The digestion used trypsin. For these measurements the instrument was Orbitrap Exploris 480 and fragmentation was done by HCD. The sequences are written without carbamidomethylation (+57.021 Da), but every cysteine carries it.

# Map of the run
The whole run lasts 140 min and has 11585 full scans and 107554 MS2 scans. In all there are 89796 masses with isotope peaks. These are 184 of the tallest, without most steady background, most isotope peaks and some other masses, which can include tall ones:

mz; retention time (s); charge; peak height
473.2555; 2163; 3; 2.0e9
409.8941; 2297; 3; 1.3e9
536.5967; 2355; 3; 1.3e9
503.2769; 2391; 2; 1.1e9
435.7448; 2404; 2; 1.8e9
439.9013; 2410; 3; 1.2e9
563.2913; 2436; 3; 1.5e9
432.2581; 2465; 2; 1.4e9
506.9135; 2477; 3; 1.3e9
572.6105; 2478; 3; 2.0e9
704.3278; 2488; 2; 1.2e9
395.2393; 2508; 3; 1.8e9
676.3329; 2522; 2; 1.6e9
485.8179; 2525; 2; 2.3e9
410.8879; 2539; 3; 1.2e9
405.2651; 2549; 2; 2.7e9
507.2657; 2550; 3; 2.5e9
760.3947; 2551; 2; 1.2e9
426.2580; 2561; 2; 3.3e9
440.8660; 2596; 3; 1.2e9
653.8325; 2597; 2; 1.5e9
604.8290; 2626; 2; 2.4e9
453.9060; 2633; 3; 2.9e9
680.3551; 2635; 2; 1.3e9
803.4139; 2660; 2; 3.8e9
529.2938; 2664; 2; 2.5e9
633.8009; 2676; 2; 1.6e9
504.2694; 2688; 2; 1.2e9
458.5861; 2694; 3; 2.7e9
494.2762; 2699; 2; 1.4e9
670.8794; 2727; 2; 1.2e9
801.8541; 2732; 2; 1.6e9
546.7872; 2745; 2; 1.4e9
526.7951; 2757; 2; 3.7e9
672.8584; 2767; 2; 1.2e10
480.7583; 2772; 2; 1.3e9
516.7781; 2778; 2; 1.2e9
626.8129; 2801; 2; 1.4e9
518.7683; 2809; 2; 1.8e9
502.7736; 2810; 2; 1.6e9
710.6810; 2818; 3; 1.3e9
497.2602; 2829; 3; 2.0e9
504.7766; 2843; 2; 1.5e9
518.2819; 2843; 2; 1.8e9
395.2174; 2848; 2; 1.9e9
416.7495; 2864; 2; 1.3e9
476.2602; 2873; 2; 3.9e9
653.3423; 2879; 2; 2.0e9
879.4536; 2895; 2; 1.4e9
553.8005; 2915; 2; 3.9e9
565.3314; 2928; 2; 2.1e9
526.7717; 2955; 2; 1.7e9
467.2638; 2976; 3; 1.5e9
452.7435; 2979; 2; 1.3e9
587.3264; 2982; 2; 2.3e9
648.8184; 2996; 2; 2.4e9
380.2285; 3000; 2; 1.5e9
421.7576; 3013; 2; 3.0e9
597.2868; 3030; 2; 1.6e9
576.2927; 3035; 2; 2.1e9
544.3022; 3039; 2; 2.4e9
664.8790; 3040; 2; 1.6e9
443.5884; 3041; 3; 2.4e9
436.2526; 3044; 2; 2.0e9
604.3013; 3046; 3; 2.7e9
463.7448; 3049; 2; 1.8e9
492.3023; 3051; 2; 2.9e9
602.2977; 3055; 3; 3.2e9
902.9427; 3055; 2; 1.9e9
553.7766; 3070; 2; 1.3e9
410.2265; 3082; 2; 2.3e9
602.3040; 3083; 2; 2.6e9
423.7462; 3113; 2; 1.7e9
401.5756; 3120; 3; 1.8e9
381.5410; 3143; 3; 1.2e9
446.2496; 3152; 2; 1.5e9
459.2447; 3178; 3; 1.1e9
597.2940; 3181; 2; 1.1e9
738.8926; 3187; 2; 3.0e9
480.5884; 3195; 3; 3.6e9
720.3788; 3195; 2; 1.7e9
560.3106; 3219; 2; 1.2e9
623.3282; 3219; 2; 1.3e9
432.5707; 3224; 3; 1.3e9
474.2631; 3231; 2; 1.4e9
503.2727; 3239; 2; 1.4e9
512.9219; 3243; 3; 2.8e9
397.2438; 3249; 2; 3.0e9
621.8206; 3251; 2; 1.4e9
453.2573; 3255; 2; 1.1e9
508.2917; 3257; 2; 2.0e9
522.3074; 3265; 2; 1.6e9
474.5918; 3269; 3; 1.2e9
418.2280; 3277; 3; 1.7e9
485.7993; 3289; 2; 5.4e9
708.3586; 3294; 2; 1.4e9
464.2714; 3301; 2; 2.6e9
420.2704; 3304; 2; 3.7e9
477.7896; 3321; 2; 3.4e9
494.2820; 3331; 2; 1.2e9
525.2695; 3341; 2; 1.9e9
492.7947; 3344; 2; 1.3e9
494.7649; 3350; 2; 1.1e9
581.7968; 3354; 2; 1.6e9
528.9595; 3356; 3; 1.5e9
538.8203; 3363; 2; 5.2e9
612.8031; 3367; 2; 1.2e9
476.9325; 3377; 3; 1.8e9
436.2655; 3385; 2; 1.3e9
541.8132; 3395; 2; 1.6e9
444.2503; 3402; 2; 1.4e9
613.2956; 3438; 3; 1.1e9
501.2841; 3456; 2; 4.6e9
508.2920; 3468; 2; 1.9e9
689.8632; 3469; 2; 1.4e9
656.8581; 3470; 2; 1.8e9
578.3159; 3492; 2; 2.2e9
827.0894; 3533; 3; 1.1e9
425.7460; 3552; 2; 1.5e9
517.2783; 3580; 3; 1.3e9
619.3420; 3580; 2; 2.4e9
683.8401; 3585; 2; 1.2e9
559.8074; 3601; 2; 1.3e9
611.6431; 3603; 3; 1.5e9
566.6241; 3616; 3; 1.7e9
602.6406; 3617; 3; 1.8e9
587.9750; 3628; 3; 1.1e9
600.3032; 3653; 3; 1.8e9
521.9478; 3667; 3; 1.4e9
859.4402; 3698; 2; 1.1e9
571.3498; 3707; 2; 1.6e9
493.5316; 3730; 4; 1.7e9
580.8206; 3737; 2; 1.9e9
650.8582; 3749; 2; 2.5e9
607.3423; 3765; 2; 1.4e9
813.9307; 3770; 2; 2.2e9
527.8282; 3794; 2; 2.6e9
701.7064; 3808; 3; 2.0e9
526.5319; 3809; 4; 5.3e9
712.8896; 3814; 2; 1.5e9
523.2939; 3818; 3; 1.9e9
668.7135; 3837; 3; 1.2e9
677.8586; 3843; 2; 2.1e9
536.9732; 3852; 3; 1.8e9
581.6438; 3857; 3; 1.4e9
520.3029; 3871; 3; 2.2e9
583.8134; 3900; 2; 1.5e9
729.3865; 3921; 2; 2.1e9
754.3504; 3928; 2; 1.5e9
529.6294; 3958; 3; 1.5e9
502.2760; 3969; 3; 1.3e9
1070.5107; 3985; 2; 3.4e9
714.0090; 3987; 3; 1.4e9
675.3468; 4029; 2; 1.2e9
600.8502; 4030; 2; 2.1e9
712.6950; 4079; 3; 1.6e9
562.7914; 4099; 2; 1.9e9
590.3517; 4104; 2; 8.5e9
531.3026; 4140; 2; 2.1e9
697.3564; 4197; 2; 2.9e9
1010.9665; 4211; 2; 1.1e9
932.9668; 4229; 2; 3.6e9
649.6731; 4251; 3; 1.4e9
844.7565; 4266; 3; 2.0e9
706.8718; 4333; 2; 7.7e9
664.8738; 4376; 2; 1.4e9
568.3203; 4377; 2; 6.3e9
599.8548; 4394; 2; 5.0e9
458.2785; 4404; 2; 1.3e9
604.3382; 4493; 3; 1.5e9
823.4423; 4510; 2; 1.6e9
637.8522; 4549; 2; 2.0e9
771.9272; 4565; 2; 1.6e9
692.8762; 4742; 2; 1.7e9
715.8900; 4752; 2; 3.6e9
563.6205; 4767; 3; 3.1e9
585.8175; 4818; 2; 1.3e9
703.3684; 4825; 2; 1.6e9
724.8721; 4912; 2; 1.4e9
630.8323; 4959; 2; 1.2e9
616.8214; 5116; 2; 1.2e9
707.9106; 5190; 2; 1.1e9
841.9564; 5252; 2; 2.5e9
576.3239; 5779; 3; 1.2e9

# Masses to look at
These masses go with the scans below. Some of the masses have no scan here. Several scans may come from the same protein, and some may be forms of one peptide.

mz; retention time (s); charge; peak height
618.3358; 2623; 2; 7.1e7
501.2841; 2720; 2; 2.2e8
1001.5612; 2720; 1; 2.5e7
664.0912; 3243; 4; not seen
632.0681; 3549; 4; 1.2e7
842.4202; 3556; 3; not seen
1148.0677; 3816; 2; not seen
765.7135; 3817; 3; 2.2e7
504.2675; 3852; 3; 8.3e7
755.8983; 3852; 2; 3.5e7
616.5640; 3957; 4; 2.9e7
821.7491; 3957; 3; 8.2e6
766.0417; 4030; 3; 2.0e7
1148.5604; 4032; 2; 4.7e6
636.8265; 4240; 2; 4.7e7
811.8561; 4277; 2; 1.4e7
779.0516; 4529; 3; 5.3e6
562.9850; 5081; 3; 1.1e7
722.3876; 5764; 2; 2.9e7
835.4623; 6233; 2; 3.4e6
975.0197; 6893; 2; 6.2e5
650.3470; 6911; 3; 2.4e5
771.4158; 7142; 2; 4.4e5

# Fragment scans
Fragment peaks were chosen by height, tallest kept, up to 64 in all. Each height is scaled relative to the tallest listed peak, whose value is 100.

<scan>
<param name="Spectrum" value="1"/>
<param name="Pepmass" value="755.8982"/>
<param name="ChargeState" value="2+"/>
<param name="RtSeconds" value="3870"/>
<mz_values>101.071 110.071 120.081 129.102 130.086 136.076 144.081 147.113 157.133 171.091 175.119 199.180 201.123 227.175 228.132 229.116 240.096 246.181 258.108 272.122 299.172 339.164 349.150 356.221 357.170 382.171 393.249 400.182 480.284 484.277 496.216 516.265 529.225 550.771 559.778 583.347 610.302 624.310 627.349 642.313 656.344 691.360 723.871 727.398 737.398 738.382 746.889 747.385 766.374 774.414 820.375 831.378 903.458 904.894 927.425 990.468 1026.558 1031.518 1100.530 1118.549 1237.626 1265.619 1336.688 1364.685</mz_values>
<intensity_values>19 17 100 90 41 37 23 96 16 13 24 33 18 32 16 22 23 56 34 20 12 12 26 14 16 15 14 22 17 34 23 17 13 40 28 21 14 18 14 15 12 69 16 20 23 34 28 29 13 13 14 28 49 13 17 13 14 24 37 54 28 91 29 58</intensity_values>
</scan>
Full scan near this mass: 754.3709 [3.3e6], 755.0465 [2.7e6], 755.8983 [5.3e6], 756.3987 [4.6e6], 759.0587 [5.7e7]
Matches:
* LLRDEFEQSFVK: 50%
* ILRDEFEQSFVK: 50%
I/L variants: identical fragment masses.
Peaks accounted for (top candidate): {"101.071": "Q immonium", "120.081": "F immonium", "129.102": "y1-18", "130.086": "y1-17", "147.113": "y1", "199.180": "a2", "227.175": "b2", "240.096": "int(EQ-18)", "246.181": "y2", "258.108": "int(EQ)", "393.249": "y3", "480.284": "y4", "516.265": "b8^2+", "550.771": "b9-18^2+", "559.778": "b9^2+", "624.310": "b10-18^2+", "627.349": "b5", "746.889": "prec-18^2+", "747.385": "prec-17^2+", "774.414": "b6", "903.458": "b7", "1031.518": "b8", "1100.530": "b9-18", "1118.549": "b9", "1237.626": "a10", "1265.619": "b10", "1336.688": "a11", "1364.685": "b11"}

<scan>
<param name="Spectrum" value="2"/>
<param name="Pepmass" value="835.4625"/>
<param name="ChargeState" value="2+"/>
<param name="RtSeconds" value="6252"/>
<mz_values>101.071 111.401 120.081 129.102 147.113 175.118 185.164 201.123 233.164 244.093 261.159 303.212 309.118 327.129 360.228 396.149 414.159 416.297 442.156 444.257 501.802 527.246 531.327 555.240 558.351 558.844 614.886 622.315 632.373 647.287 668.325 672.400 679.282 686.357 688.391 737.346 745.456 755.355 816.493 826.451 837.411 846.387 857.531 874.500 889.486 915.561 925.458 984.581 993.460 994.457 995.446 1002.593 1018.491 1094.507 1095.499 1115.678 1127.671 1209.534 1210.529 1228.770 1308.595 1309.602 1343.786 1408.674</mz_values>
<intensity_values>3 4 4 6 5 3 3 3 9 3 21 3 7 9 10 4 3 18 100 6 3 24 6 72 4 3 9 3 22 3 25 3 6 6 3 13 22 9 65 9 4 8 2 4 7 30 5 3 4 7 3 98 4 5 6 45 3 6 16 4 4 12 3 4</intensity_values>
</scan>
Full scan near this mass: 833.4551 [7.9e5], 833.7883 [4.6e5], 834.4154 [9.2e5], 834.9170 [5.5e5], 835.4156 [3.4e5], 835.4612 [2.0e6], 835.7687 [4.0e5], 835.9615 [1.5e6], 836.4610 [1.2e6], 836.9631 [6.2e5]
Matches:
* (pyro)-QSQDLLSVAITDLRK: 99%
Peaks accounted for: {"101.071": "Q immonium", "129.102": "y1-18", "147.113": "y1", "201.123": "int(LS)", "244.093": "int(QD)", "303.212": "y2", "309.118": "b3-18", "327.129": "b3", "414.159": "a4", "416.297": "y3", "442.156": "b4", "501.802": "y9^2+", "527.246": "a5", "531.327": "y4", "555.240": "b5", "614.886": "y11^2+", "632.373": "y5", "668.325": "b6", "672.400": "y12^2+", "737.346": "b7-18", "745.456": "y6", "755.355": "b7", "816.493": "y7", "826.451": "prec-18^2+", "915.561": "y8", "925.458": "b9", "984.581": "y9-18", "1002.593": "y9", "1115.678": "y10", "1228.770": "y11", "1343.786": "y12"}
Probable second peptide in the scan: LFVVDTFCGANPATR, charge 2, m/z 834.41; its peaks: y1 175.118, b2 261.159, b3 360.228, y4 444.257, y7 686.357, y8 846.387, y9 993.460, y10 1094.507, y11 1209.534, y12 1308.595

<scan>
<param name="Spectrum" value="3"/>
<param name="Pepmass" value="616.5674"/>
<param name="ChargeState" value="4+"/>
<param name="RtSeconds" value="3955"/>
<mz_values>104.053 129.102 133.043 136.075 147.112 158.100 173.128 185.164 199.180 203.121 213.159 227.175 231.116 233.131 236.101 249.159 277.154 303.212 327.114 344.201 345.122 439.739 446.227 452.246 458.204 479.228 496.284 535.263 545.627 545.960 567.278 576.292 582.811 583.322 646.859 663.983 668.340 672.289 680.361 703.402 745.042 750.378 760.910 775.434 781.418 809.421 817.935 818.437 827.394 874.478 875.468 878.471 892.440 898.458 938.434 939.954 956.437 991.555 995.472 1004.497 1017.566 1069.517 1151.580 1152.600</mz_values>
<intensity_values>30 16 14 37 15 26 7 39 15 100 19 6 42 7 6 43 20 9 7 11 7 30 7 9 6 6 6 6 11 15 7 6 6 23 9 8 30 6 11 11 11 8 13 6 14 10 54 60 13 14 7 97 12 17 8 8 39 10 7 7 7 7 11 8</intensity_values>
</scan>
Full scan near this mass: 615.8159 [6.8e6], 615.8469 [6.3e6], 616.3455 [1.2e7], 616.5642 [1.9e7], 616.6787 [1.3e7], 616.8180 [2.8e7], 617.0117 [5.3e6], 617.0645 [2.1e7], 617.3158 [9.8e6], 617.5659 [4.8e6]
Matches:
* MVLIQKDDANPSCLPYSIDRK: 99%
Peaks accounted for: {"104.053": "M immonium", "129.102": "y1-18", "133.043": "C(cam) immonium", "136.075": "Y immonium", "147.112": "y1", "185.164": "int(VL-28)", "199.180": "int(LI-28)", "203.121": "a2", "213.159": "int(VL)", "227.175": "int(LI)", "231.116": "b2", "303.212": "y2", "327.114": "int(PSC-18)", "344.201": "b3", "345.122": "int(PSC)", "439.739": "y7^2+", "458.204": "int(PSCL)", "496.284": "y8^2+", "576.292": "y9^2+", "668.340": "y11^2+", "745.042": "y19^3+", "781.418": "y6", "878.471": "y7", "939.954": "y16^2+", "991.555": "y8", "995.472": "y17-17^2+", "1151.580": "y9"}
Probable second peptide in the scan: YLEM(ox)AEGYIK, charge 2, m/z 616.79; its peaks: b2 277.154, y6 680.361, y7 827.394, y8 956.437, y9 1069.517

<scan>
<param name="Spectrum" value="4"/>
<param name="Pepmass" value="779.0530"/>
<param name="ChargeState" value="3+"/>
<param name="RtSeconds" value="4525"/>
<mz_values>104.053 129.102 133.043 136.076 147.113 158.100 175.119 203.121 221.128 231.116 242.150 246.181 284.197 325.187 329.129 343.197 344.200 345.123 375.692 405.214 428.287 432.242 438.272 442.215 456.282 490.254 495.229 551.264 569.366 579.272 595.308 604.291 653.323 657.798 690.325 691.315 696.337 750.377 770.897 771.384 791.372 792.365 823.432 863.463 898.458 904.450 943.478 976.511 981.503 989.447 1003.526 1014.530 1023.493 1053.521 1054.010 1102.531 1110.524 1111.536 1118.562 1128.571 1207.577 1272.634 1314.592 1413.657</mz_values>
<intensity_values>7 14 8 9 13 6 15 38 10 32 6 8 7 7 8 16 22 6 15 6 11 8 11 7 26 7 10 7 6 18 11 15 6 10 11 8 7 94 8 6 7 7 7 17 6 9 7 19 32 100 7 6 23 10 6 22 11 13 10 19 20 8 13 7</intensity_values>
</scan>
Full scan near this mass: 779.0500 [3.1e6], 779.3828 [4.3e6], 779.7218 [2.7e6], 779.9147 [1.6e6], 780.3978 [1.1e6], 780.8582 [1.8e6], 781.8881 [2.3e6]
Relative to scan 3, the neutral mass is about 128.10 Da lighter. The peaks in common include scan 3's b2 and b3. Shifted by that mass, divided by the ion's charge: that scan's y6 to 653.323 (y5 here), y7 to 750.377 (y6 here), y7^2+ to 375.692 (y6^2+ here), y8 to 863.463 (y7 here), y9 to 1023.493 (y8 here).
Matches:
* MVLIQKDDANPSCLPYSIDR: 99%
Peaks accounted for: {"104.053": "M immonium", "133.043": "C(cam) immonium", "136.076": "Y immonium", "175.119": "y1", "203.121": "a2", "231.116": "b2", "242.150": "int(IQ)", "344.200": "b3", "345.123": "int(PSC)", "375.692": "y6^2+", "604.291": "y10^2+", "653.323": "y5", "750.377": "y6", "863.463": "y7", "1014.530": "b9", "1023.493": "y8", "1110.524": "y9", "1111.536": "b10-17", "1128.571": "b10", "1207.577": "y10"}

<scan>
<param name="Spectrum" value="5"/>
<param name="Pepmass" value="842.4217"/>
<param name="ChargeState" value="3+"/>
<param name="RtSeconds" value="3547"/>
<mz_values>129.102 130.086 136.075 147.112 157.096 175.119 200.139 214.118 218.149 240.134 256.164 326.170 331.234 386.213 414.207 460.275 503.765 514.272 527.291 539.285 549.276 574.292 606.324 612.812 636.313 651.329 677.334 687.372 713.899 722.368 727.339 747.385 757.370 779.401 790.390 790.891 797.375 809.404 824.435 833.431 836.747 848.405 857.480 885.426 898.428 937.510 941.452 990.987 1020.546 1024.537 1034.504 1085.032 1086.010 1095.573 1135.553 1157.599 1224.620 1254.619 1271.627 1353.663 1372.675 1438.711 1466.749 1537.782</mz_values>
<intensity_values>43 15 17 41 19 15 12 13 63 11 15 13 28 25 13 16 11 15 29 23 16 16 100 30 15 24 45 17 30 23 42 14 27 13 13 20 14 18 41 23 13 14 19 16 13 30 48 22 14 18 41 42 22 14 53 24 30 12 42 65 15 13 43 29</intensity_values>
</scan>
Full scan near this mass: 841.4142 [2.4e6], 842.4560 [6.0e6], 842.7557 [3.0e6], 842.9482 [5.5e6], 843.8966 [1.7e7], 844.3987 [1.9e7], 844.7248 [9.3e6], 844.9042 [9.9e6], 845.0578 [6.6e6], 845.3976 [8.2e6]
Matches:
* VGVTTSVSVDHATPAAFYAHQPNR: 99%
Peaks accounted for: {"129.102": "a2", "136.075": "Y immonium", "157.096": "b2", "175.119": "y1", "240.134": "int(PAA)", "256.164": "b3", "326.170": "y5^2+", "386.213": "y3", "514.272": "y4", "527.291": "b6-18", "636.313": "y11^2+", "651.329": "y5", "722.368": "y6", "747.385": "b16^2+", "757.370": "y21^3+", "790.390": "y22^3+", "790.891": "y14^2+", "809.404": "y23^3+", "836.747": "prec-17^3+", "848.405": "y15^2+", "885.426": "y7", "941.452": "y17^2+", "990.987": "y18^2+", "1034.504": "y19^2+", "1085.032": "y20^2+", "1135.553": "y21^2+", "1254.619": "b13", "1271.627": "y11", "1372.675": "y12"}
Probable second peptide in the scan: AADRIPAEISAEEIAK, charge 2, m/z 842.45; its peaks: y1 147.112, y2 218.149, y3 331.234, b4 414.207, y4 460.275, b9 937.510, b10 1024.537, b11 1095.573, y11 1157.599, b12 1224.620, b13 1353.663, b14 1466.749, b15 1537.782

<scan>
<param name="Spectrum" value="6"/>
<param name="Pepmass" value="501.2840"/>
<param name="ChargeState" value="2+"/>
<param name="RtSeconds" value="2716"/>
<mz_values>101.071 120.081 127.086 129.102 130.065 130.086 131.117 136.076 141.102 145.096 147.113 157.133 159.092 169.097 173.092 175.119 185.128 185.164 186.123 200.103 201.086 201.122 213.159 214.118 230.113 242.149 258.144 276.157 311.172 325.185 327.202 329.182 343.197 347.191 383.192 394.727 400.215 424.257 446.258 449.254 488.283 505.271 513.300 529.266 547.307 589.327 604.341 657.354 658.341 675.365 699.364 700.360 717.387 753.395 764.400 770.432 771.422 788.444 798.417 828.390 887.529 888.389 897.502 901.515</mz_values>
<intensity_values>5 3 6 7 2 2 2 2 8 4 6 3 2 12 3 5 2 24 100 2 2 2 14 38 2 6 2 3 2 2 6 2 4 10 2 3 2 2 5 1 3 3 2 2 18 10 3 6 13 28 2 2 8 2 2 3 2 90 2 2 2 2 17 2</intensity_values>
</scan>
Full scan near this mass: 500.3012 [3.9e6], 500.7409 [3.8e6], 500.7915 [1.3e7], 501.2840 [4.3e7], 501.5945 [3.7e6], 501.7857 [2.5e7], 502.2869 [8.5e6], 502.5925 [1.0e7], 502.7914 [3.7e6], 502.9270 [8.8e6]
Matches:
* NVIQTVAEK: 99%
Peaks accounted for: {"101.071": "Q immonium", "129.102": "y1-18", "130.086": "y1-17", "147.113": "y1", "173.092": "int(AE-28)", "185.164": "int(VI-28)", "186.123": "a2", "201.086": "int(AE)", "201.122": "int(TV)", "213.159": "int(VI)", "214.118": "b2", "230.113": "int(QT)", "242.149": "int(IQ)", "258.144": "y2-18", "276.157": "y2", "325.185": "int(IQT-18)", "327.202": "b3", "329.182": "y3-18", "343.197": "int(IQT)", "347.191": "y3", "394.727": "y7^2+", "400.215": "int(QTVA)", "446.258": "y4", "547.307": "y5", "657.354": "y6-18", "658.341": "y6-17", "675.365": "y6", "770.432": "y7-18", "771.422": "y7-17", "788.444": "y7", "887.529": "y8"}

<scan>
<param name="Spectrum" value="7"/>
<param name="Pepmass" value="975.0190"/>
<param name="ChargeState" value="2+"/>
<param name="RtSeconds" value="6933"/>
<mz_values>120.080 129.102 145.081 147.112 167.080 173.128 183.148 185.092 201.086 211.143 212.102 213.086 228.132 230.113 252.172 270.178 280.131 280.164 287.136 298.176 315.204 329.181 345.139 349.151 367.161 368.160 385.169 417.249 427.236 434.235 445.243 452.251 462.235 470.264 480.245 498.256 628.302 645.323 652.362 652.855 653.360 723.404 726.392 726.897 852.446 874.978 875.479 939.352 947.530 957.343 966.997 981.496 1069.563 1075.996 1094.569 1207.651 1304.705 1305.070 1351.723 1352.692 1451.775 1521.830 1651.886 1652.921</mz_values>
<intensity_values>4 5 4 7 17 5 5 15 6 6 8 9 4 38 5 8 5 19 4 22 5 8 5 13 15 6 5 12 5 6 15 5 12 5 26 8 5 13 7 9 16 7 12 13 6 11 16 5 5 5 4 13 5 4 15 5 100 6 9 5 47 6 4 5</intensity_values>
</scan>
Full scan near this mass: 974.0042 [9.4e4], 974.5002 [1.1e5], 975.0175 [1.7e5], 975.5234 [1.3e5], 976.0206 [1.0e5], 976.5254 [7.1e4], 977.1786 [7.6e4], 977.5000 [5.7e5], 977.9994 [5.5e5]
Matches:
* EAPSIFPIIEEAGYTIAK: 99%
Peaks accounted for: {"120.080": "F immonium", "129.102": "y1-18", "147.112": "y1", "167.080": "int(PS-18)", "183.148": "int(PI-28)", "185.092": "int(PS)", "201.086": "b2", "211.143": "int(PI)", "280.131": "b3-18", "280.164": "int(PSI-18)", "298.176": "int(PSI)", "367.161": "b4-18", "385.169": "b4", "445.243": "int(PSIF)", "480.245": "b5-18", "498.256": "b5", "645.323": "b6", "652.362": "y6", "652.855": "y12^2+", "723.404": "y7", "726.392": "y13^2+", "726.897": "y13^2+ isotope", "852.446": "y8", "874.978": "y16^2+", "875.479": "y16^2+ isotope", "981.496": "y9", "1094.569": "y10", "1207.651": "y11", "1304.705": "y12", "1451.775": "y13", "1651.886": "y15"}

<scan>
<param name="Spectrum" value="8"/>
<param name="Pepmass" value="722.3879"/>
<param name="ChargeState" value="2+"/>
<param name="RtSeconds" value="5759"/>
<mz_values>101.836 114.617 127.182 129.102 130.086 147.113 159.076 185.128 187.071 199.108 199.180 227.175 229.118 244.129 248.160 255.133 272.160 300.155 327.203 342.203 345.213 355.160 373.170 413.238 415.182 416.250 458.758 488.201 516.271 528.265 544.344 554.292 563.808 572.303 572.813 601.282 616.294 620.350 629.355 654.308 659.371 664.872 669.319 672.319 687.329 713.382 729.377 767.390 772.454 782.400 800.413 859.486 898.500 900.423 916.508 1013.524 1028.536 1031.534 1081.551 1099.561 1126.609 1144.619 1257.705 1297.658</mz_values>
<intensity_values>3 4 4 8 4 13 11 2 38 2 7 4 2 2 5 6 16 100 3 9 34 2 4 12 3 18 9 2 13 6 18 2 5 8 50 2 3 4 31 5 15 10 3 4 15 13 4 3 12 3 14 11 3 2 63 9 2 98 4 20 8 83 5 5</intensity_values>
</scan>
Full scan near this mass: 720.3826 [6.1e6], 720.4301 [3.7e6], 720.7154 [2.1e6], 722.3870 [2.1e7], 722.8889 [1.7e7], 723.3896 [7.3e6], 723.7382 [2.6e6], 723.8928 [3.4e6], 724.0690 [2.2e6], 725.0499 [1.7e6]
Matches: no confident match

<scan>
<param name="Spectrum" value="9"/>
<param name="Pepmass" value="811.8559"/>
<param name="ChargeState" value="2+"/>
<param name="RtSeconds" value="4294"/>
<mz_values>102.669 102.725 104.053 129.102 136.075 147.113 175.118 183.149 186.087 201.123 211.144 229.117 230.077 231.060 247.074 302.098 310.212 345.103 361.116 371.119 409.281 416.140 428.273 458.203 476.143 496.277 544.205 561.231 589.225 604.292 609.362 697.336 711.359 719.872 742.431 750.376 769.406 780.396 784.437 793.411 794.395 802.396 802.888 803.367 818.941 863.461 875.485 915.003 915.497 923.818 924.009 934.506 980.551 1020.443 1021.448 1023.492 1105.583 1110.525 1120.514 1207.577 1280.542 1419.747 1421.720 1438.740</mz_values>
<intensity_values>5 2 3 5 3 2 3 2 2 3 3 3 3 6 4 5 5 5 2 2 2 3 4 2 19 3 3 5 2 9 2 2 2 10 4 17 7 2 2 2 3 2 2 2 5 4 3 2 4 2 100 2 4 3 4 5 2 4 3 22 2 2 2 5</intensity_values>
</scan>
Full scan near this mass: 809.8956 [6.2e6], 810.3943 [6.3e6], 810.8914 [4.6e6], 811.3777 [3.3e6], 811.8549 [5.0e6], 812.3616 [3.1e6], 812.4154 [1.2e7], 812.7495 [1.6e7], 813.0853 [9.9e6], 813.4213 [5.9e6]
Relative to scan 4, this peptide measures about 712.44 Da lighter. Recurring here: scan 4's y1, y6, y7, y8, y9, y10 and y10^2+. Shifted by that mass: that scan's b9 to 302.098 (b3 here), b10 to 416.140 (b4 here).
Matches:
* DDANPSCLPYSIDR: 99%
Peaks accounted for: {"136.075": "Y immonium", "175.118": "y1", "231.060": "b2", "302.098": "b3", "416.140": "b4", "458.203": "int(PSCL)", "604.292": "y10^2+", "750.376": "y6", "863.461": "y7", "1023.492": "y8", "1110.525": "y9", "1207.577": "y10"}
Probable second peptide in the scan: MDNDIPLVVPEVNAADAKDRPR, charge 3, m/z 812.41; its peaks: b2 247.074, b3 361.116, y3 428.273, b4 476.143, b5 589.225, y6 742.431, y13 1438.740

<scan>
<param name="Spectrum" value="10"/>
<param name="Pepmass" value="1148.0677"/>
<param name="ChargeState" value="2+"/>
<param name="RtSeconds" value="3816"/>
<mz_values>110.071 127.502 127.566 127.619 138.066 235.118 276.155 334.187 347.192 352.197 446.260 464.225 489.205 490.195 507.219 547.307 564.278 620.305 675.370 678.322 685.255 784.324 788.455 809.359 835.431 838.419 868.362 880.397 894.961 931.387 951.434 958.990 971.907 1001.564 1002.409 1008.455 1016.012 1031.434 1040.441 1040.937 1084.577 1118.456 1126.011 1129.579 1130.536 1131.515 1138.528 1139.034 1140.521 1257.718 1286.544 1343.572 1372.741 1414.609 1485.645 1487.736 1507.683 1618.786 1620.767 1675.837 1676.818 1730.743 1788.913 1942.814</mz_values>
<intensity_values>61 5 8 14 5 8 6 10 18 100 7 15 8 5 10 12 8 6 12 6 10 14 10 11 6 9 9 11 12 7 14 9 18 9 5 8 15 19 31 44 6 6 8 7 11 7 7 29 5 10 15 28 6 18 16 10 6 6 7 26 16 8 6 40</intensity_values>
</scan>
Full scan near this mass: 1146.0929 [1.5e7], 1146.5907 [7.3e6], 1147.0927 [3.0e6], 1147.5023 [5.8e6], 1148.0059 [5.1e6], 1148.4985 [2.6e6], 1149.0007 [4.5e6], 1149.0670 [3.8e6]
Against scan 6, the neutral mass is about 1293.57 Da heavier. The peaks in common include that scan's y2, y3, y4, y5, y6 and y7. Moved by the same mass: scan 6's b2 to 1507.683 (b14 here), b3 to 1620.767 (b15 here).
Matches:
* TYNGAIGMDDQKNVIQTVAEK: 99%
Peaks accounted for: {"276.155": "y2", "347.192": "y3", "446.260": "y4", "489.205": "b5-18", "490.195": "b5-17", "507.219": "b5", "547.307": "y5", "620.305": "b6", "675.370": "y6", "788.455": "y7", "838.419": "y15^2+", "894.961": "y16^2+", "958.990": "y18^2+", "1001.564": "y9", "1016.012": "y19^2+", "1257.718": "y11", "1372.741": "y12", "1507.683": "b14", "1620.767": "b15", "1675.837": "y15", "1788.913": "y16"}
Probable second peptide in the scan: TLHPDNMAAGPASYGMTDTMGR, charge 2, m/z 1147.50; its peaks: b3 352.197, y4 464.225, b5 564.278, b6 678.322, b7 809.359, y8 868.362, b8 880.397, b9 951.434, b10 1008.455, y9 1031.434, y10 1118.456, y12 1286.544, y13 1343.572, y14 1414.609, y15 1485.645, y19 1942.814

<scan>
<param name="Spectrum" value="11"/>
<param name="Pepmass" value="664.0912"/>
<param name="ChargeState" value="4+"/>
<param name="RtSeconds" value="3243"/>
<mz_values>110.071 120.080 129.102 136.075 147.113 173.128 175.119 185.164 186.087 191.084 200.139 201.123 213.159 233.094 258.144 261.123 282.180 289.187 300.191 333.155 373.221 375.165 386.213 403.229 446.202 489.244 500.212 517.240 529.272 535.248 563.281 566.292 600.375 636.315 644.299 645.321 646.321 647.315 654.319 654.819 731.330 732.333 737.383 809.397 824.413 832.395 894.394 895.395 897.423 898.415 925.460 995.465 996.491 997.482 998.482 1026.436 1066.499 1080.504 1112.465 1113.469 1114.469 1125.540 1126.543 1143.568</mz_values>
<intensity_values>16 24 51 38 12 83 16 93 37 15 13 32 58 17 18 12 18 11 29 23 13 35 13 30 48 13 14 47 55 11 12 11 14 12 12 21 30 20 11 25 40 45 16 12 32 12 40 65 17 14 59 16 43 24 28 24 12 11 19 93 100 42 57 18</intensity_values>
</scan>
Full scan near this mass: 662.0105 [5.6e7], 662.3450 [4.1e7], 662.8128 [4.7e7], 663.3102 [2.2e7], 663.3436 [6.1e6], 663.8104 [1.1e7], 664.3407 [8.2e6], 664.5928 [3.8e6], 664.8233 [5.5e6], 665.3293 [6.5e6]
Compared with scan 5, this peptide measures about 128.09 Da heavier. Recurring here: that scan's y1, y3, y11^2+ and y23^3+.
Matches:
* KVGVTTSVSVDHATPAAFYAHQPNR: 60%
Peaks accounted for: {"110.071": "H immonium", "120.080": "F immonium", "136.075": "Y immonium", "175.119": "y1", "386.213": "y3", "636.315": "y11^2+", "809.397": "y23^3+", "1126.543": "y21-18^2+"}
Probable second peptide in the scan: VLSMYSDPEQR, charge 2, m/z 662.81; its peaks: b2 213.159, b3 300.191, y4 529.272, y5 644.299, y6 731.330, y7 894.394, y9 1112.465

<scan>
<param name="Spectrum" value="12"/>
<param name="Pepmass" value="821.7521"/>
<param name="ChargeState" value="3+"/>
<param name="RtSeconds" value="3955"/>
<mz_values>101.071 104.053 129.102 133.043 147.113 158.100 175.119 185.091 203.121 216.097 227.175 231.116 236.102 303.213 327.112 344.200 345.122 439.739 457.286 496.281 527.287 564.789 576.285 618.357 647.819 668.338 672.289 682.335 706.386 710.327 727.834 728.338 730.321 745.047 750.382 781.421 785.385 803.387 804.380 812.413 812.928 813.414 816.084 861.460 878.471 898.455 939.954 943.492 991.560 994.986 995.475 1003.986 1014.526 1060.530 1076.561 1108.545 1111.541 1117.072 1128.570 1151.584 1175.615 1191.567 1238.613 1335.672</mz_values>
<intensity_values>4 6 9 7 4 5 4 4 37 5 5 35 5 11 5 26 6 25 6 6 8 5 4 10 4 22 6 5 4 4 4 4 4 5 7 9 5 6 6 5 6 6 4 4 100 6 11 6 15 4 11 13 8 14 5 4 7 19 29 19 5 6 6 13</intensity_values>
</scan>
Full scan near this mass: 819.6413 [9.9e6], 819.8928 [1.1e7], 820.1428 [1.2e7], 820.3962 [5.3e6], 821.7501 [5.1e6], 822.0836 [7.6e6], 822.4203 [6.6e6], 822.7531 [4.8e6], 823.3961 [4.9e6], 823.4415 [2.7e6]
Same neutral mass as scan 3, at another charge and at about the same time. Shared peaks include that scan's y7, y7^2+, y8, y8^2+, y9, y11^2+, y16^2+ and y19^3+.
Matches:
* MVLIQKDDANPSCLPYSIDRK: 99%
Peaks accounted for: {"101.071": "Q immonium", "104.053": "M immonium", "129.102": "y1-18", "133.043": "C(cam) immonium", "147.113": "y1", "185.091": "int(PS)", "203.121": "a2", "227.175": "int(LI)", "231.116": "b2", "303.213": "y2", "327.112": "int(PSC-18)", "344.200": "b3", "345.122": "int(PSC)", "439.739": "y7^2+", "457.286": "b4", "496.281": "y8^2+", "564.789": "b10^2+", "618.357": "y5", "647.819": "b12-18^2+", "668.338": "y11^2+", "727.834": "b13-18^2+", "728.338": "b13-17^2+", "745.047": "y19^3+", "781.421": "y6", "878.471": "y7", "939.954": "y16^2+", "943.492": "b8", "991.560": "y8", "994.986": "y17-18^2+", "995.475": "y17-17^2+", "1003.986": "y17^2+", "1014.526": "b9", "1060.530": "y18^2+", "1108.545": "y19-17^2+", "1111.541": "b10-17", "1117.072": "y19^2+", "1128.570": "b10", "1151.584": "y9", "1238.613": "y10", "1335.672": "y11"}

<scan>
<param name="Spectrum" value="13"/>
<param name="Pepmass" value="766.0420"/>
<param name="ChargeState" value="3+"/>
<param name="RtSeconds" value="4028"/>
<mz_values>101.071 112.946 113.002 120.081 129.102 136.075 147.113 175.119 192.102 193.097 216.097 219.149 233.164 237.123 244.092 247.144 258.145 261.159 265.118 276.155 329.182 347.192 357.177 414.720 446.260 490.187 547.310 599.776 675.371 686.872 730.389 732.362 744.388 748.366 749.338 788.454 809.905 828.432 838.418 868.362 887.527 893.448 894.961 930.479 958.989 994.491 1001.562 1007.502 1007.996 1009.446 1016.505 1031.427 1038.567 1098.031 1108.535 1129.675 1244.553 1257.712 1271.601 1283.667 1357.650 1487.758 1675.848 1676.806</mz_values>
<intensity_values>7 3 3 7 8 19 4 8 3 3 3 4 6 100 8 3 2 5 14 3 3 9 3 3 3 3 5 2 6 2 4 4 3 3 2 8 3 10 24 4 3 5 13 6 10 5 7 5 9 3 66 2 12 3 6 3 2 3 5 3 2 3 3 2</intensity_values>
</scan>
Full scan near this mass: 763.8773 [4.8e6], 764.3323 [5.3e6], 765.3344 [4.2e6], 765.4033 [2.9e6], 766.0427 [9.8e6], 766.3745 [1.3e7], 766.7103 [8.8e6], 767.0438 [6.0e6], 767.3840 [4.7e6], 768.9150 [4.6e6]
Compared with scan 10, this peptide measures about 0.98 Da heavier. The peaks in common include that scan's y6, y7, y9, y11, y15, y15^2+, y16^2+ and y18^2+. Shifted by that mass, divided by the ion's charge: scan 10's y19^2+ to 1016.505.
Matches:
* TYN(deam)GAIGMDDQKNVIQTVAEK: 99%
Peaks accounted for: {"101.071": "Q immonium", "129.102": "y1-18", "136.075": "Y immonium", "147.113": "y1", "216.097": "int(DQ-28)", "237.123": "a2", "244.092": "int(DQ)", "258.145": "y2-18", "265.118": "b2", "276.155": "y2", "329.182": "y3-18", "347.192": "y3", "357.177": "int(N(deam)GAI)", "446.260": "y4", "490.187": "b5-18", "547.310": "y5", "675.371": "y6", "686.872": "y12^2+", "732.362": "y20^3+", "744.388": "y13^2+", "788.454": "y7", "809.905": "y14^2+", "838.418": "y15^2+", "887.527": "y8", "894.961": "y16^2+", "930.479": "y17^2+", "958.989": "y18^2+", "1001.562": "y9", "1007.502": "y19-18^2+", "1007.996": "y19-17^2+", "1016.505": "y19^2+", "1098.031": "y20^2+", "1257.712": "y11", "1487.758": "y13", "1675.848": "y15"}

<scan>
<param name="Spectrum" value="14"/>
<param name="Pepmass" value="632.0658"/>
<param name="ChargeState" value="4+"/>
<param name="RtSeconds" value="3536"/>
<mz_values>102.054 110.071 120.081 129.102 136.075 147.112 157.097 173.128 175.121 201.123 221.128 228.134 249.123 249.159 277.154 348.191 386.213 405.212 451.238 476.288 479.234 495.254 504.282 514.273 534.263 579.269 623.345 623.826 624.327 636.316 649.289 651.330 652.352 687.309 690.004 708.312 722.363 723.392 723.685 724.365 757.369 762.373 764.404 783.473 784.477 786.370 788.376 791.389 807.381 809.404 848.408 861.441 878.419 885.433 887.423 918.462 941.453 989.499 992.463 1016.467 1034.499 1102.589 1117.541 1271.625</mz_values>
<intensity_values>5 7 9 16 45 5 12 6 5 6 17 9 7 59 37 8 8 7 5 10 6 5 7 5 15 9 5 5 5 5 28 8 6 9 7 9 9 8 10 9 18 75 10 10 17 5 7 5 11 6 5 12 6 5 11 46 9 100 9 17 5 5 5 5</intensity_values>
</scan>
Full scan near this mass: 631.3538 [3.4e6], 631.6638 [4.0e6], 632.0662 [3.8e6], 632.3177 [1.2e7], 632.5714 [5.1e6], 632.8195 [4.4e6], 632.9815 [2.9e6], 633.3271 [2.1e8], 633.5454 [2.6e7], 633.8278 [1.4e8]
The same neutral mass as scan 5, at another charge and at about the same time. The peaks in common include scan 5's y7, y11, y11^2+, y15^2+, y17^2+, y19^2+, y21^3+ and y23^3+.
Matches:
* VGVTTSVSVDHATPAAFYAHQPNR: 99%
Peaks accounted for: {"110.071": "H immonium", "120.081": "F immonium", "129.102": "a2", "136.075": "Y immonium", "157.097": "b2", "175.121": "y1", "249.123": "y4-17^2+", "386.213": "y3", "514.273": "y4", "636.316": "y11^2+", "651.330": "y5", "690.004": "y19^3+", "722.363": "y6", "723.685": "y20^3+", "757.369": "y21^3+", "809.404": "y23^3+", "848.408": "y15^2+", "885.433": "y7", "941.453": "y17^2+", "1034.499": "y19^2+", "1271.625": "y11"}

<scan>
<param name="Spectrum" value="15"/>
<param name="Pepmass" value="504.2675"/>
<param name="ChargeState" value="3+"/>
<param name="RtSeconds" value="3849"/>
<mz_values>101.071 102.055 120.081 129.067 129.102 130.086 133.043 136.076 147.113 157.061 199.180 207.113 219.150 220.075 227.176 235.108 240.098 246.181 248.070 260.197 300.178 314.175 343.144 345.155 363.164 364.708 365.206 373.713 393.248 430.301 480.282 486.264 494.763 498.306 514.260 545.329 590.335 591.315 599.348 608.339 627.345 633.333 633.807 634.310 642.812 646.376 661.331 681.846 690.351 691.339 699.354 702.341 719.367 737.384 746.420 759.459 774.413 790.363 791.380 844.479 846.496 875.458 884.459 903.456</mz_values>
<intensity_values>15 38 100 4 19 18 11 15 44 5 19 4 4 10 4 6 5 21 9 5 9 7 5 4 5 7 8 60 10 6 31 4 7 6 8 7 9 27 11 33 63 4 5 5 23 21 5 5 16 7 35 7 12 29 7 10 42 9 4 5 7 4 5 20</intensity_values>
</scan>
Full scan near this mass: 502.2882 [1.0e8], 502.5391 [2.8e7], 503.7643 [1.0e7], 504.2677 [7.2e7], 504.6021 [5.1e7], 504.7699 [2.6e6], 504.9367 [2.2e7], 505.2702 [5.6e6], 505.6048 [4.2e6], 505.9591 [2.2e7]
Matches:
* LLRDEFEQSFVK: 50%
* ILRDEFEQSFVK: 50%
I/L variants: identical fragment masses.
Peaks accounted for (top candidate): {"101.071": "Q immonium", "102.055": "E immonium", "120.081": "F immonium", "129.102": "y1-18", "130.086": "y1-17", "147.113": "y1", "199.180": "a2", "207.113": "int(SF-28)", "227.176": "b2", "235.108": "int(SF)", "246.181": "y2", "314.175": "b5^2+", "345.155": "int(QSF-18)", "363.164": "int(QSF)", "393.248": "y3", "480.282": "y4", "498.306": "b4", "514.260": "int(LRDE)", "590.335": "y5-18", "591.315": "y5-17", "599.348": "a5", "608.339": "y5", "627.345": "b5", "633.807": "y10-18^2+", "634.310": "y10-18^2+ isotope", "642.812": "y10^2+", "690.351": "y11-18^2+", "699.354": "y11^2+", "719.367": "y6-18", "737.384": "y6", "746.420": "a6", "774.413": "b6", "875.458": "a7", "884.459": "y7", "903.456": "b7"}

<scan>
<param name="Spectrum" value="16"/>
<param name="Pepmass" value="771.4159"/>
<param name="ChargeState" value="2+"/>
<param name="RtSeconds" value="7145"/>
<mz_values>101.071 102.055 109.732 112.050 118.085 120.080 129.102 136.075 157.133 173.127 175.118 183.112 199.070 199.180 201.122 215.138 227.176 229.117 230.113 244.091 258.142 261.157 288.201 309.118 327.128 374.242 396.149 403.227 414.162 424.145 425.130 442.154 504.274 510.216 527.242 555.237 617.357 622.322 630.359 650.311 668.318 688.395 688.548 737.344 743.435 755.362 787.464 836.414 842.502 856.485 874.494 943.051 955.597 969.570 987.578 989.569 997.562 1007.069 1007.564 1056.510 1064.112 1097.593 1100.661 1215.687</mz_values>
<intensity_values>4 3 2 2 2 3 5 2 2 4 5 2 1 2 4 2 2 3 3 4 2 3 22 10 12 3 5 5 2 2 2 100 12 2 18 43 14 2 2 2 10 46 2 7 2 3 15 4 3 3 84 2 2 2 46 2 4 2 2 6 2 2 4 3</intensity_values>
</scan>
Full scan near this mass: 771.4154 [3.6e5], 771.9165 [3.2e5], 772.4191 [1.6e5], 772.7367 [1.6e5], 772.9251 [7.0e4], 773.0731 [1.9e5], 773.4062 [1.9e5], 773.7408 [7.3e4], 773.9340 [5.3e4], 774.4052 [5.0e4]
Against scan 2, the neutral mass is about 128.09 Da lighter. Recurring here: that scan's b3, b4, b5 and b6. Shifted by that mass: that scan's y2 to 175.118 (y1 here), y3 to 288.201 (y2 here), y4 to 403.227 (y3 here), y5 to 504.274 (y4 here), y6 to 617.357 (y5 here).
Matches:
* (pyro)-QSQDLLSVAITDLR: 99%
Peaks accounted for: {"101.071": "Q immonium", "173.127": "int(LS-28)", "175.118": "y1", "183.112": "int(LS-18)", "199.070": "b2", "199.180": "int(LL-28)", "201.122": "int(LS)", "215.138": "int(IT)", "227.176": "int(LL)", "229.117": "int(DL)", "244.091": "int(QD)", "258.142": "int(SVA)", "288.201": "y2", "309.118": "b3-18", "327.128": "b3", "403.227": "y3", "414.162": "a4", "424.145": "b4-18", "425.130": "b4-17", "442.154": "b4", "504.274": "y4", "527.242": "a5", "555.237": "b5", "617.357": "y5", "650.311": "b6-18", "668.318": "b6", "688.395": "y6", "737.344": "b7-18", "787.464": "y7", "836.414": "b8-18", "856.485": "y8-18", "874.494": "y8", "969.570": "y9-18", "987.578": "y9", "1100.661": "y10", "1215.687": "y11"}

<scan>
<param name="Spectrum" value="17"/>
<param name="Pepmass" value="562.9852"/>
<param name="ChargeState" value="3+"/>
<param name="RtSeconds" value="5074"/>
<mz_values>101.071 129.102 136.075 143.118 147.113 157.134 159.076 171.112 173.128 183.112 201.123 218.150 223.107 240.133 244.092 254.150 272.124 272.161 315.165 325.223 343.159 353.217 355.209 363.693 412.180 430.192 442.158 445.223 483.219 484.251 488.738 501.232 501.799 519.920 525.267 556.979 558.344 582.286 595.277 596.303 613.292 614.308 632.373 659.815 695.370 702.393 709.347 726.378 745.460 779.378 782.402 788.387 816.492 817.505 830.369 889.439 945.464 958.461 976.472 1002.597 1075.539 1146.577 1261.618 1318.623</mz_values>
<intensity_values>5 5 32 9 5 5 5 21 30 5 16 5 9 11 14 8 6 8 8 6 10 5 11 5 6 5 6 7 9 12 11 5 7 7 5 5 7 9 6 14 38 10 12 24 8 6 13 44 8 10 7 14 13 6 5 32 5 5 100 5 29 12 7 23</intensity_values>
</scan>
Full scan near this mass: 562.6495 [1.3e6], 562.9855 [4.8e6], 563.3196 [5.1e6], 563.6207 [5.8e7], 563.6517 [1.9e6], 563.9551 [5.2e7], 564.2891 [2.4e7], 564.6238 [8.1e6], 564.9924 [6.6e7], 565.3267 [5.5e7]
Against scan 2, this peptide measures about 17.02 Da heavier. Recurring here: that scan's y1, y5, y6, y7, y9 and y9^2+.
Matches:
* QSQDLLSVAITDLRK: 90%
Peaks accounted for: {"101.071": "a1", "129.102": "y1-18", "147.113": "y1", "442.158": "b4-17", "501.799": "y9^2+", "556.979": "prec-18^3+", "558.344": "y10^2+", "632.373": "y5", "745.460": "y6", "816.492": "y7", "1002.597": "y9"}
Probable second peptide in the scan: IGTVGDAVSYIEEHAK, charge 3, m/z 563.62; its peaks: b2 171.112, y2 218.150, b3 272.161, y3 355.209, y4 484.251, y5 613.292, y6 726.378, y7 889.439, y8 976.472, y9 1075.539, y10 1146.577, y12 1318.623

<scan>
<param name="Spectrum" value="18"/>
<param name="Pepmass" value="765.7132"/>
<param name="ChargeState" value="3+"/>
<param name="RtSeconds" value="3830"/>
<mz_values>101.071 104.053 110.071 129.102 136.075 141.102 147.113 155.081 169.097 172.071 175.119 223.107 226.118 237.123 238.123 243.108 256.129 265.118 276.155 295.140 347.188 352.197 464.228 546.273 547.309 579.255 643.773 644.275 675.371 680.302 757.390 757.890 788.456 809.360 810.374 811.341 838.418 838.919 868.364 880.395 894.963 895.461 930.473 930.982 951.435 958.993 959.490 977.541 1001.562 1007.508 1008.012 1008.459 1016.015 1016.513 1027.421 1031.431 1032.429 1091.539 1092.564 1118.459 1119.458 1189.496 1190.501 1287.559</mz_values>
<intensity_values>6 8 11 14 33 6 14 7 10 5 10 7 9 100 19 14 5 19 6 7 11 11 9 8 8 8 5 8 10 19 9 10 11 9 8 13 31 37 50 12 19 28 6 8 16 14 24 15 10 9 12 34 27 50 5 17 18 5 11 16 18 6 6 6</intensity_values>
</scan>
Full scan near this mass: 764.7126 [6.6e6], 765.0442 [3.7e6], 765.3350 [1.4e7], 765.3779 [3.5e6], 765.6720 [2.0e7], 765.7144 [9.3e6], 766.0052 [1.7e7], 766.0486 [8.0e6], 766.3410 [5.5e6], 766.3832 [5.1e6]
The same neutral mass as scan 10, at another charge and at about the same time. Shared peaks include scan 10's y5, y6, y7, y9, y15^2+, y16^2+, y18^2+ and y19^2+.
Matches:
* TYNGAIGMDDQKNVIQTVAEK: 99%
Peaks accounted for: {"101.071": "Q immonium", "104.053": "M immonium", "129.102": "y1-18", "136.075": "Y immonium", "147.113": "y1", "237.123": "a2", "243.108": "int(NGA)", "265.118": "b2", "276.155": "y2", "347.188": "y3", "547.309": "y5", "675.371": "y6", "788.456": "y7", "838.418": "y15^2+", "838.919": "y15^2+ isotope", "894.963": "y16^2+", "895.461": "y16^2+ isotope", "930.473": "y17^2+", "930.982": "y17^2+ isotope", "958.993": "y18^2+", "959.490": "y18^2+ isotope", "1001.562": "y9", "1007.508": "y19-17^2+", "1008.012": "y19-17^2+ isotope", "1016.015": "y19^2+", "1016.513": "y19^2+ isotope"}
Probable second peptide in the scan: TLHPDNMAAGPASYGMTDTMGR, charge 3, m/z 765.33; its peaks: y1 175.119, b3 352.197, y4 464.228, y5 579.255, y6 680.302, b7 809.360, y7 811.341, y8 868.364, b8 880.395, b9 951.435, b10 1008.459, y9 1031.431, y10 1118.459, y11 1189.496

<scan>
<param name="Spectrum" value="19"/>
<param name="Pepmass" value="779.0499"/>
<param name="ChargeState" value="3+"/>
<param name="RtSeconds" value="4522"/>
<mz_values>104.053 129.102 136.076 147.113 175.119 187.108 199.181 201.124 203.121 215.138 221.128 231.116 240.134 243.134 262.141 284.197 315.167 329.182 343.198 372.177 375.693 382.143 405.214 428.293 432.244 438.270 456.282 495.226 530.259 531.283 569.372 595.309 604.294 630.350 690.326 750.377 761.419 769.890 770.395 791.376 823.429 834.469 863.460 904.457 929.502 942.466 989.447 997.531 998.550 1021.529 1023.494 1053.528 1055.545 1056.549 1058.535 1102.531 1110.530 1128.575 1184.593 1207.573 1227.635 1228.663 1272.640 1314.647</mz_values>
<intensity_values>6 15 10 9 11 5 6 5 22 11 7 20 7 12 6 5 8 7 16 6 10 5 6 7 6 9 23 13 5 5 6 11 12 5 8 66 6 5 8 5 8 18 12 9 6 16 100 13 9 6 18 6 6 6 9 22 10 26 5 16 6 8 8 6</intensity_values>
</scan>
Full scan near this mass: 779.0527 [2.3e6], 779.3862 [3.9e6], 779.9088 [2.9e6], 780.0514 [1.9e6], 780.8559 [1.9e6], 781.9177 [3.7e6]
The same precursor as scan 4 and at about the same time. Recurring here: scan 4's y1, y6, y6^2+, y7, y8, y9, y10 and y10^2+.
Matches:
* MVLIQKDDANPSCLPYSIDR: 90%
Peaks accounted for: {"104.053": "M immonium", "136.076": "Y immonium", "175.119": "y1", "203.121": "a2", "231.116": "b2", "375.693": "y6^2+", "604.294": "y10^2+", "750.377": "y6", "863.460": "y7", "1023.494": "y8", "1110.530": "y9", "1128.575": "b10", "1207.573": "y10"}

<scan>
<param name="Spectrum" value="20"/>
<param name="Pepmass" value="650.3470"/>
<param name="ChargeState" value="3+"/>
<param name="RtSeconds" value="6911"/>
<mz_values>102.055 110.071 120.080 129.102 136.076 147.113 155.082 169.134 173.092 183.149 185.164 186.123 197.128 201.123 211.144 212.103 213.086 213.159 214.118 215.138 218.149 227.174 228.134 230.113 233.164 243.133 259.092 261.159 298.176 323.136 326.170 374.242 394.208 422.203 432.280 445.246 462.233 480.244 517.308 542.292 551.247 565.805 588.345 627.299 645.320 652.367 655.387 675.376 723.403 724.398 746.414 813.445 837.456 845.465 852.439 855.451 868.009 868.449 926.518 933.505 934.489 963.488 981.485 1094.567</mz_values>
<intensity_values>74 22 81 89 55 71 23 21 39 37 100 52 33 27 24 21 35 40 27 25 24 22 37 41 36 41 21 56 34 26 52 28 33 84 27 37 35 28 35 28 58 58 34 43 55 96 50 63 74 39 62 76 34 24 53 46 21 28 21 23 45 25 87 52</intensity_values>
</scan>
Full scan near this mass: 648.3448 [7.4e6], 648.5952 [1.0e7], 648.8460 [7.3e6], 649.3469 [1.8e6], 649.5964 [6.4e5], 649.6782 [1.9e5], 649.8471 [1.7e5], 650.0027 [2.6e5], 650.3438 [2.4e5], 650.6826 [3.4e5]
Same neutral mass as scan 7, in a different charge state and at about the same time. The peaks in common include scan 7's b6, y1, y6, y7, y8, y9 and y10.
Matches:
* EAPSIFPIIEEAGYTIAK: 99%
Peaks accounted for: {"102.055": "a1", "120.080": "F immonium", "129.102": "y1-18", "136.076": "Y immonium", "147.113": "y1", "173.092": "a2", "201.123": "y2-17", "218.149": "y2", "298.176": "y5^2+", "432.280": "y4", "445.246": "int(PSIF)", "480.244": "b5-18", "542.292": "int(PSIFP)", "645.320": "b6", "652.367": "y6", "723.403": "y7", "837.456": "b8-18", "852.439": "y8", "855.451": "b8", "963.488": "y9-18", "981.485": "y9", "1094.567": "y10"}

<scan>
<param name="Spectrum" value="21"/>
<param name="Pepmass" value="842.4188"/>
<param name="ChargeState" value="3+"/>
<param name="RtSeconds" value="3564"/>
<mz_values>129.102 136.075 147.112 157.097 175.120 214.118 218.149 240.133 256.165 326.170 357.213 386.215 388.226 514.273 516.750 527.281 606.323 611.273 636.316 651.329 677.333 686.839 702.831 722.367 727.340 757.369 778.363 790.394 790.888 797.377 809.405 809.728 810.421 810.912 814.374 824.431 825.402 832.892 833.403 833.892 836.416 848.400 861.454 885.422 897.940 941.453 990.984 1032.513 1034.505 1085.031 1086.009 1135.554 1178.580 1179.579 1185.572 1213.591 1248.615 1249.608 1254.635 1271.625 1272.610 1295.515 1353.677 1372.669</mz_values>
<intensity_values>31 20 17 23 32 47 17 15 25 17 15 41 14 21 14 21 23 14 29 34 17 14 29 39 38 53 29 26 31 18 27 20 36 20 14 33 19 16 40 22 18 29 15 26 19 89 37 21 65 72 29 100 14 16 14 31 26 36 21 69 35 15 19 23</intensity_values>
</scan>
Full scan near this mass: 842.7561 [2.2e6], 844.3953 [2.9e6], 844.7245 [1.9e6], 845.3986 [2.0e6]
Same neutral mass as scan 14, at another charge and at about the same time. The peaks in common include scan 14's y6, y7, y11, y11^2+, y15^2+, y17^2+, y19^2+ and y21^3+.
Matches:
* VGVTTSVSVDHATPAAFYAHQPNR: 99%
Peaks accounted for: {"129.102": "a2", "136.075": "Y immonium", "157.097": "b2", "175.120": "y1", "240.133": "int(PAA)", "256.165": "b3", "326.170": "y5^2+", "357.213": "b4", "386.215": "y3", "514.273": "y4", "516.750": "y8^2+", "527.281": "b6-18", "636.316": "y11^2+", "651.329": "y5", "686.839": "y12^2+", "722.367": "y6", "757.369": "y21^3+", "790.394": "y22^3+", "790.888": "y14^2+", "836.416": "prec-18^3+", "848.400": "y15^2+", "885.422": "y7", "897.940": "y16^2+", "941.453": "y17^2+", "990.984": "y18^2+", "1032.513": "y8", "1034.505": "y19^2+", "1085.031": "y20^2+", "1135.554": "y21^2+", "1213.591": "y23^2+", "1254.635": "b13", "1271.625": "y11", "1372.669": "y12"}

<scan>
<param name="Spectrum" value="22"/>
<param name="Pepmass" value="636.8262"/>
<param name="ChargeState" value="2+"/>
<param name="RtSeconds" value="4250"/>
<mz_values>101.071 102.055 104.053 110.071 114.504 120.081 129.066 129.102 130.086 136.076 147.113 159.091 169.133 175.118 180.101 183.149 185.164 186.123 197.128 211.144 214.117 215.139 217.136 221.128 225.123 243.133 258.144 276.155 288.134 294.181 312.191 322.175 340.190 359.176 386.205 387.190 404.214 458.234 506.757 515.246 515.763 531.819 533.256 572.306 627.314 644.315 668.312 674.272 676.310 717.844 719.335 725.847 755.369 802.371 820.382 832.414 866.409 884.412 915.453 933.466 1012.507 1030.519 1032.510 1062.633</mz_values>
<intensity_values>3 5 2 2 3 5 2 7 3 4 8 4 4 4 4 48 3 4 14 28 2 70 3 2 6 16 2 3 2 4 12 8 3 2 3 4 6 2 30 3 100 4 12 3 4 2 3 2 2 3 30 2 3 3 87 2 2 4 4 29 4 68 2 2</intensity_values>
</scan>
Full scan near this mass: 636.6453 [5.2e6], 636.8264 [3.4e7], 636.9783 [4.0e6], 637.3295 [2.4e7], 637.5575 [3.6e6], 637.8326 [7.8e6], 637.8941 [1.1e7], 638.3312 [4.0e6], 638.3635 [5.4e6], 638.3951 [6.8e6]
Matches:
* ELPLTWEQEK: 99%
Peaks accounted for: {"101.071": "Q immonium", "102.055": "a1", "129.102": "y1-18", "130.086": "y1-17", "147.113": "y1", "159.091": "W immonium", "183.149": "int(LP-28)", "211.144": "int(LP)", "215.139": "a2", "225.123": "b2-18", "243.133": "b2", "258.144": "y2-18", "276.155": "y2", "288.134": "int(TW)", "312.191": "a3", "322.175": "b3-18", "386.205": "y3-18", "387.190": "y3-17", "404.214": "y3", "458.234": "y7-18^2+", "506.757": "y8-18^2+", "515.246": "y4-18", "515.763": "y8^2+", "533.256": "y4", "572.306": "y9^2+", "627.314": "int(PLTWE)", "719.335": "y5", "755.369": "int(PLTWEQ)", "802.371": "y6-18", "820.382": "y6", "915.453": "y7-18", "933.466": "y7", "1012.507": "y8-18", "1030.519": "y8"}

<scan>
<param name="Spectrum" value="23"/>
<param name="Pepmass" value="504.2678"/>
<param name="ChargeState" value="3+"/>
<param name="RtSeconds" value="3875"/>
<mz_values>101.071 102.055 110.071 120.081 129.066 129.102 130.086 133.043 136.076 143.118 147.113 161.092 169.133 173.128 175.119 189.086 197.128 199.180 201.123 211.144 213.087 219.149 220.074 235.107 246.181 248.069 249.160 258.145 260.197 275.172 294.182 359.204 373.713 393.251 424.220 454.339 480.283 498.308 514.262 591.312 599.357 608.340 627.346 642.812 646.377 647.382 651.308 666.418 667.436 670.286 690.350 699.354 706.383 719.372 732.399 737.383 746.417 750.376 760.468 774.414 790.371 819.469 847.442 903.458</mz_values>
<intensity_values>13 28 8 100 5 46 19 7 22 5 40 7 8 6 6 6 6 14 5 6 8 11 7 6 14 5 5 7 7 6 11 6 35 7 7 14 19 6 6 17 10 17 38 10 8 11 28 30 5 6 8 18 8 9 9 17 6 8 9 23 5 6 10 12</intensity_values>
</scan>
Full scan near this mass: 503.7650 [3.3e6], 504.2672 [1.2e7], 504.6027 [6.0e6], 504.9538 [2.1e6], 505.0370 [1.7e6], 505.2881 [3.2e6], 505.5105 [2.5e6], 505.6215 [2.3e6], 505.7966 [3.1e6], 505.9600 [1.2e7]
Matches:
* LLRDEFEQSFVK: 50%
* ILRDEFEQSFVK: 50%
I/L variants: identical fragment masses.
Peaks accounted for (top candidate): {"101.071": "Q immonium", "102.055": "E immonium", "120.081": "F immonium", "129.102": "y1-18", "130.086": "y1-17", "147.113": "y1", "197.128": "y3^2+", "199.180": "a2", "235.107": "int(SF)", "246.181": "y2", "393.251": "y3", "480.283": "y4", "498.308": "b4", "514.262": "int(LRDE)", "591.312": "y5-17", "608.340": "y5", "627.346": "b5", "642.812": "y10^2+", "690.350": "y11-18^2+", "699.354": "y11^2+", "719.372": "y6-18", "737.383": "y6", "746.417": "a6", "774.414": "b6", "903.458": "b7"}

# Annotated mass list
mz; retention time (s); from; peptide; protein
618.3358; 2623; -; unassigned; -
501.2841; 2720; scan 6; NVIQTVAEK; Alkaline phosphatase (A0A415AK96)
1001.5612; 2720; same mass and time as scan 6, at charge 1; NVIQTVAEK; Alkaline phosphatase (A0A415AK96)
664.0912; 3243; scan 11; KVGVTTSVSVDHATPAAFYAHQPNR (uncertain); Alkaline phosphatase (A0A415AK96), if the peptide is right
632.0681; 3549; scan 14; VGVTTSVSVDHATPAAFYAHQPNR; Alkaline phosphatase (A0A415AK96)
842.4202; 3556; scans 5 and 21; VGVTTSVSVDHATPAAFYAHQPNR; Alkaline phosphatase (A0A415AK96)
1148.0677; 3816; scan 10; TYNGAIGMDDQKNVIQTVAEK; Alkaline phosphatase (A0A415AK96)
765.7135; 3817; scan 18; TYNGAIGMDDQKNVIQTVAEK; Alkaline phosphatase (A0A415AK96)
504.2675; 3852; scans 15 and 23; LLRDEFEQSFVK (I or L uncertain); Alkaline phosphatase (A0A415AK96)
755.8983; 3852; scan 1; LLRDEFEQSFVK (I or L uncertain); Alkaline phosphatase (A0A415AK96)
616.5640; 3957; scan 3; MVLIQKDDANPSCLPYSIDRK; Alkaline phosphatase (A0A415AK96)
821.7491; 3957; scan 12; MVLIQKDDANPSCLPYSIDRK; Alkaline phosphatase (A0A415AK96)
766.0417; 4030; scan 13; TYN(deam)GAIGMDDQKNVIQTVAEK; Alkaline phosphatase (A0A415AK96)
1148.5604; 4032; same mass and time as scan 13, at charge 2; TYN(deam)GAIGMDDQKNVIQTVAEK; Alkaline phosphatase (A0A415AK96)
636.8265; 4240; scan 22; ELPLTWEQEK; Alkaline phosphatase (A0A415AK96)
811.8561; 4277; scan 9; DDANPSCLPYSIDR; Alkaline phosphatase (A0A415AK96)
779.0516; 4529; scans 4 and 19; MVLIQKDDANPSCLPYSIDR; Alkaline phosphatase (A0A415AK96)
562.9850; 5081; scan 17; QSQDLLSVAITDLRK; Alkaline phosphatase (A0A415AK96)
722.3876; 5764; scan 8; unassigned; -
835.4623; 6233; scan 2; (pyro)-QSQDLLSVAITDLRK; Alkaline phosphatase (A0A415AK96)
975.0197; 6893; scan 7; EAPSIFPIIEEAGYTIAK; Alkaline phosphatase (A0A415AK96)
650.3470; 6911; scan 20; EAPSIFPIIEEAGYTIAK; Alkaline phosphatase (A0A415AK96)
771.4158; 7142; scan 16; (pyro)-QSQDLLSVAITDLR; Alkaline phosphatase (A0A415AK96)

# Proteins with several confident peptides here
- Scans 1, 2, 3, 4, 5, 6, 7, 9, 10, 12, 13, 14, 15, 16, 17, 18, 19, 20, 21, 22 and 23: 11 peptides of Alkaline phosphatase (DWZ95_19410, A0A415AK96, Bacteroides intestinalis). These scans cover residues 93-113, 121-144, 178-195, 210-230, 333-347 and 371-392 of its 466 residues. Scan 11 may belong here too.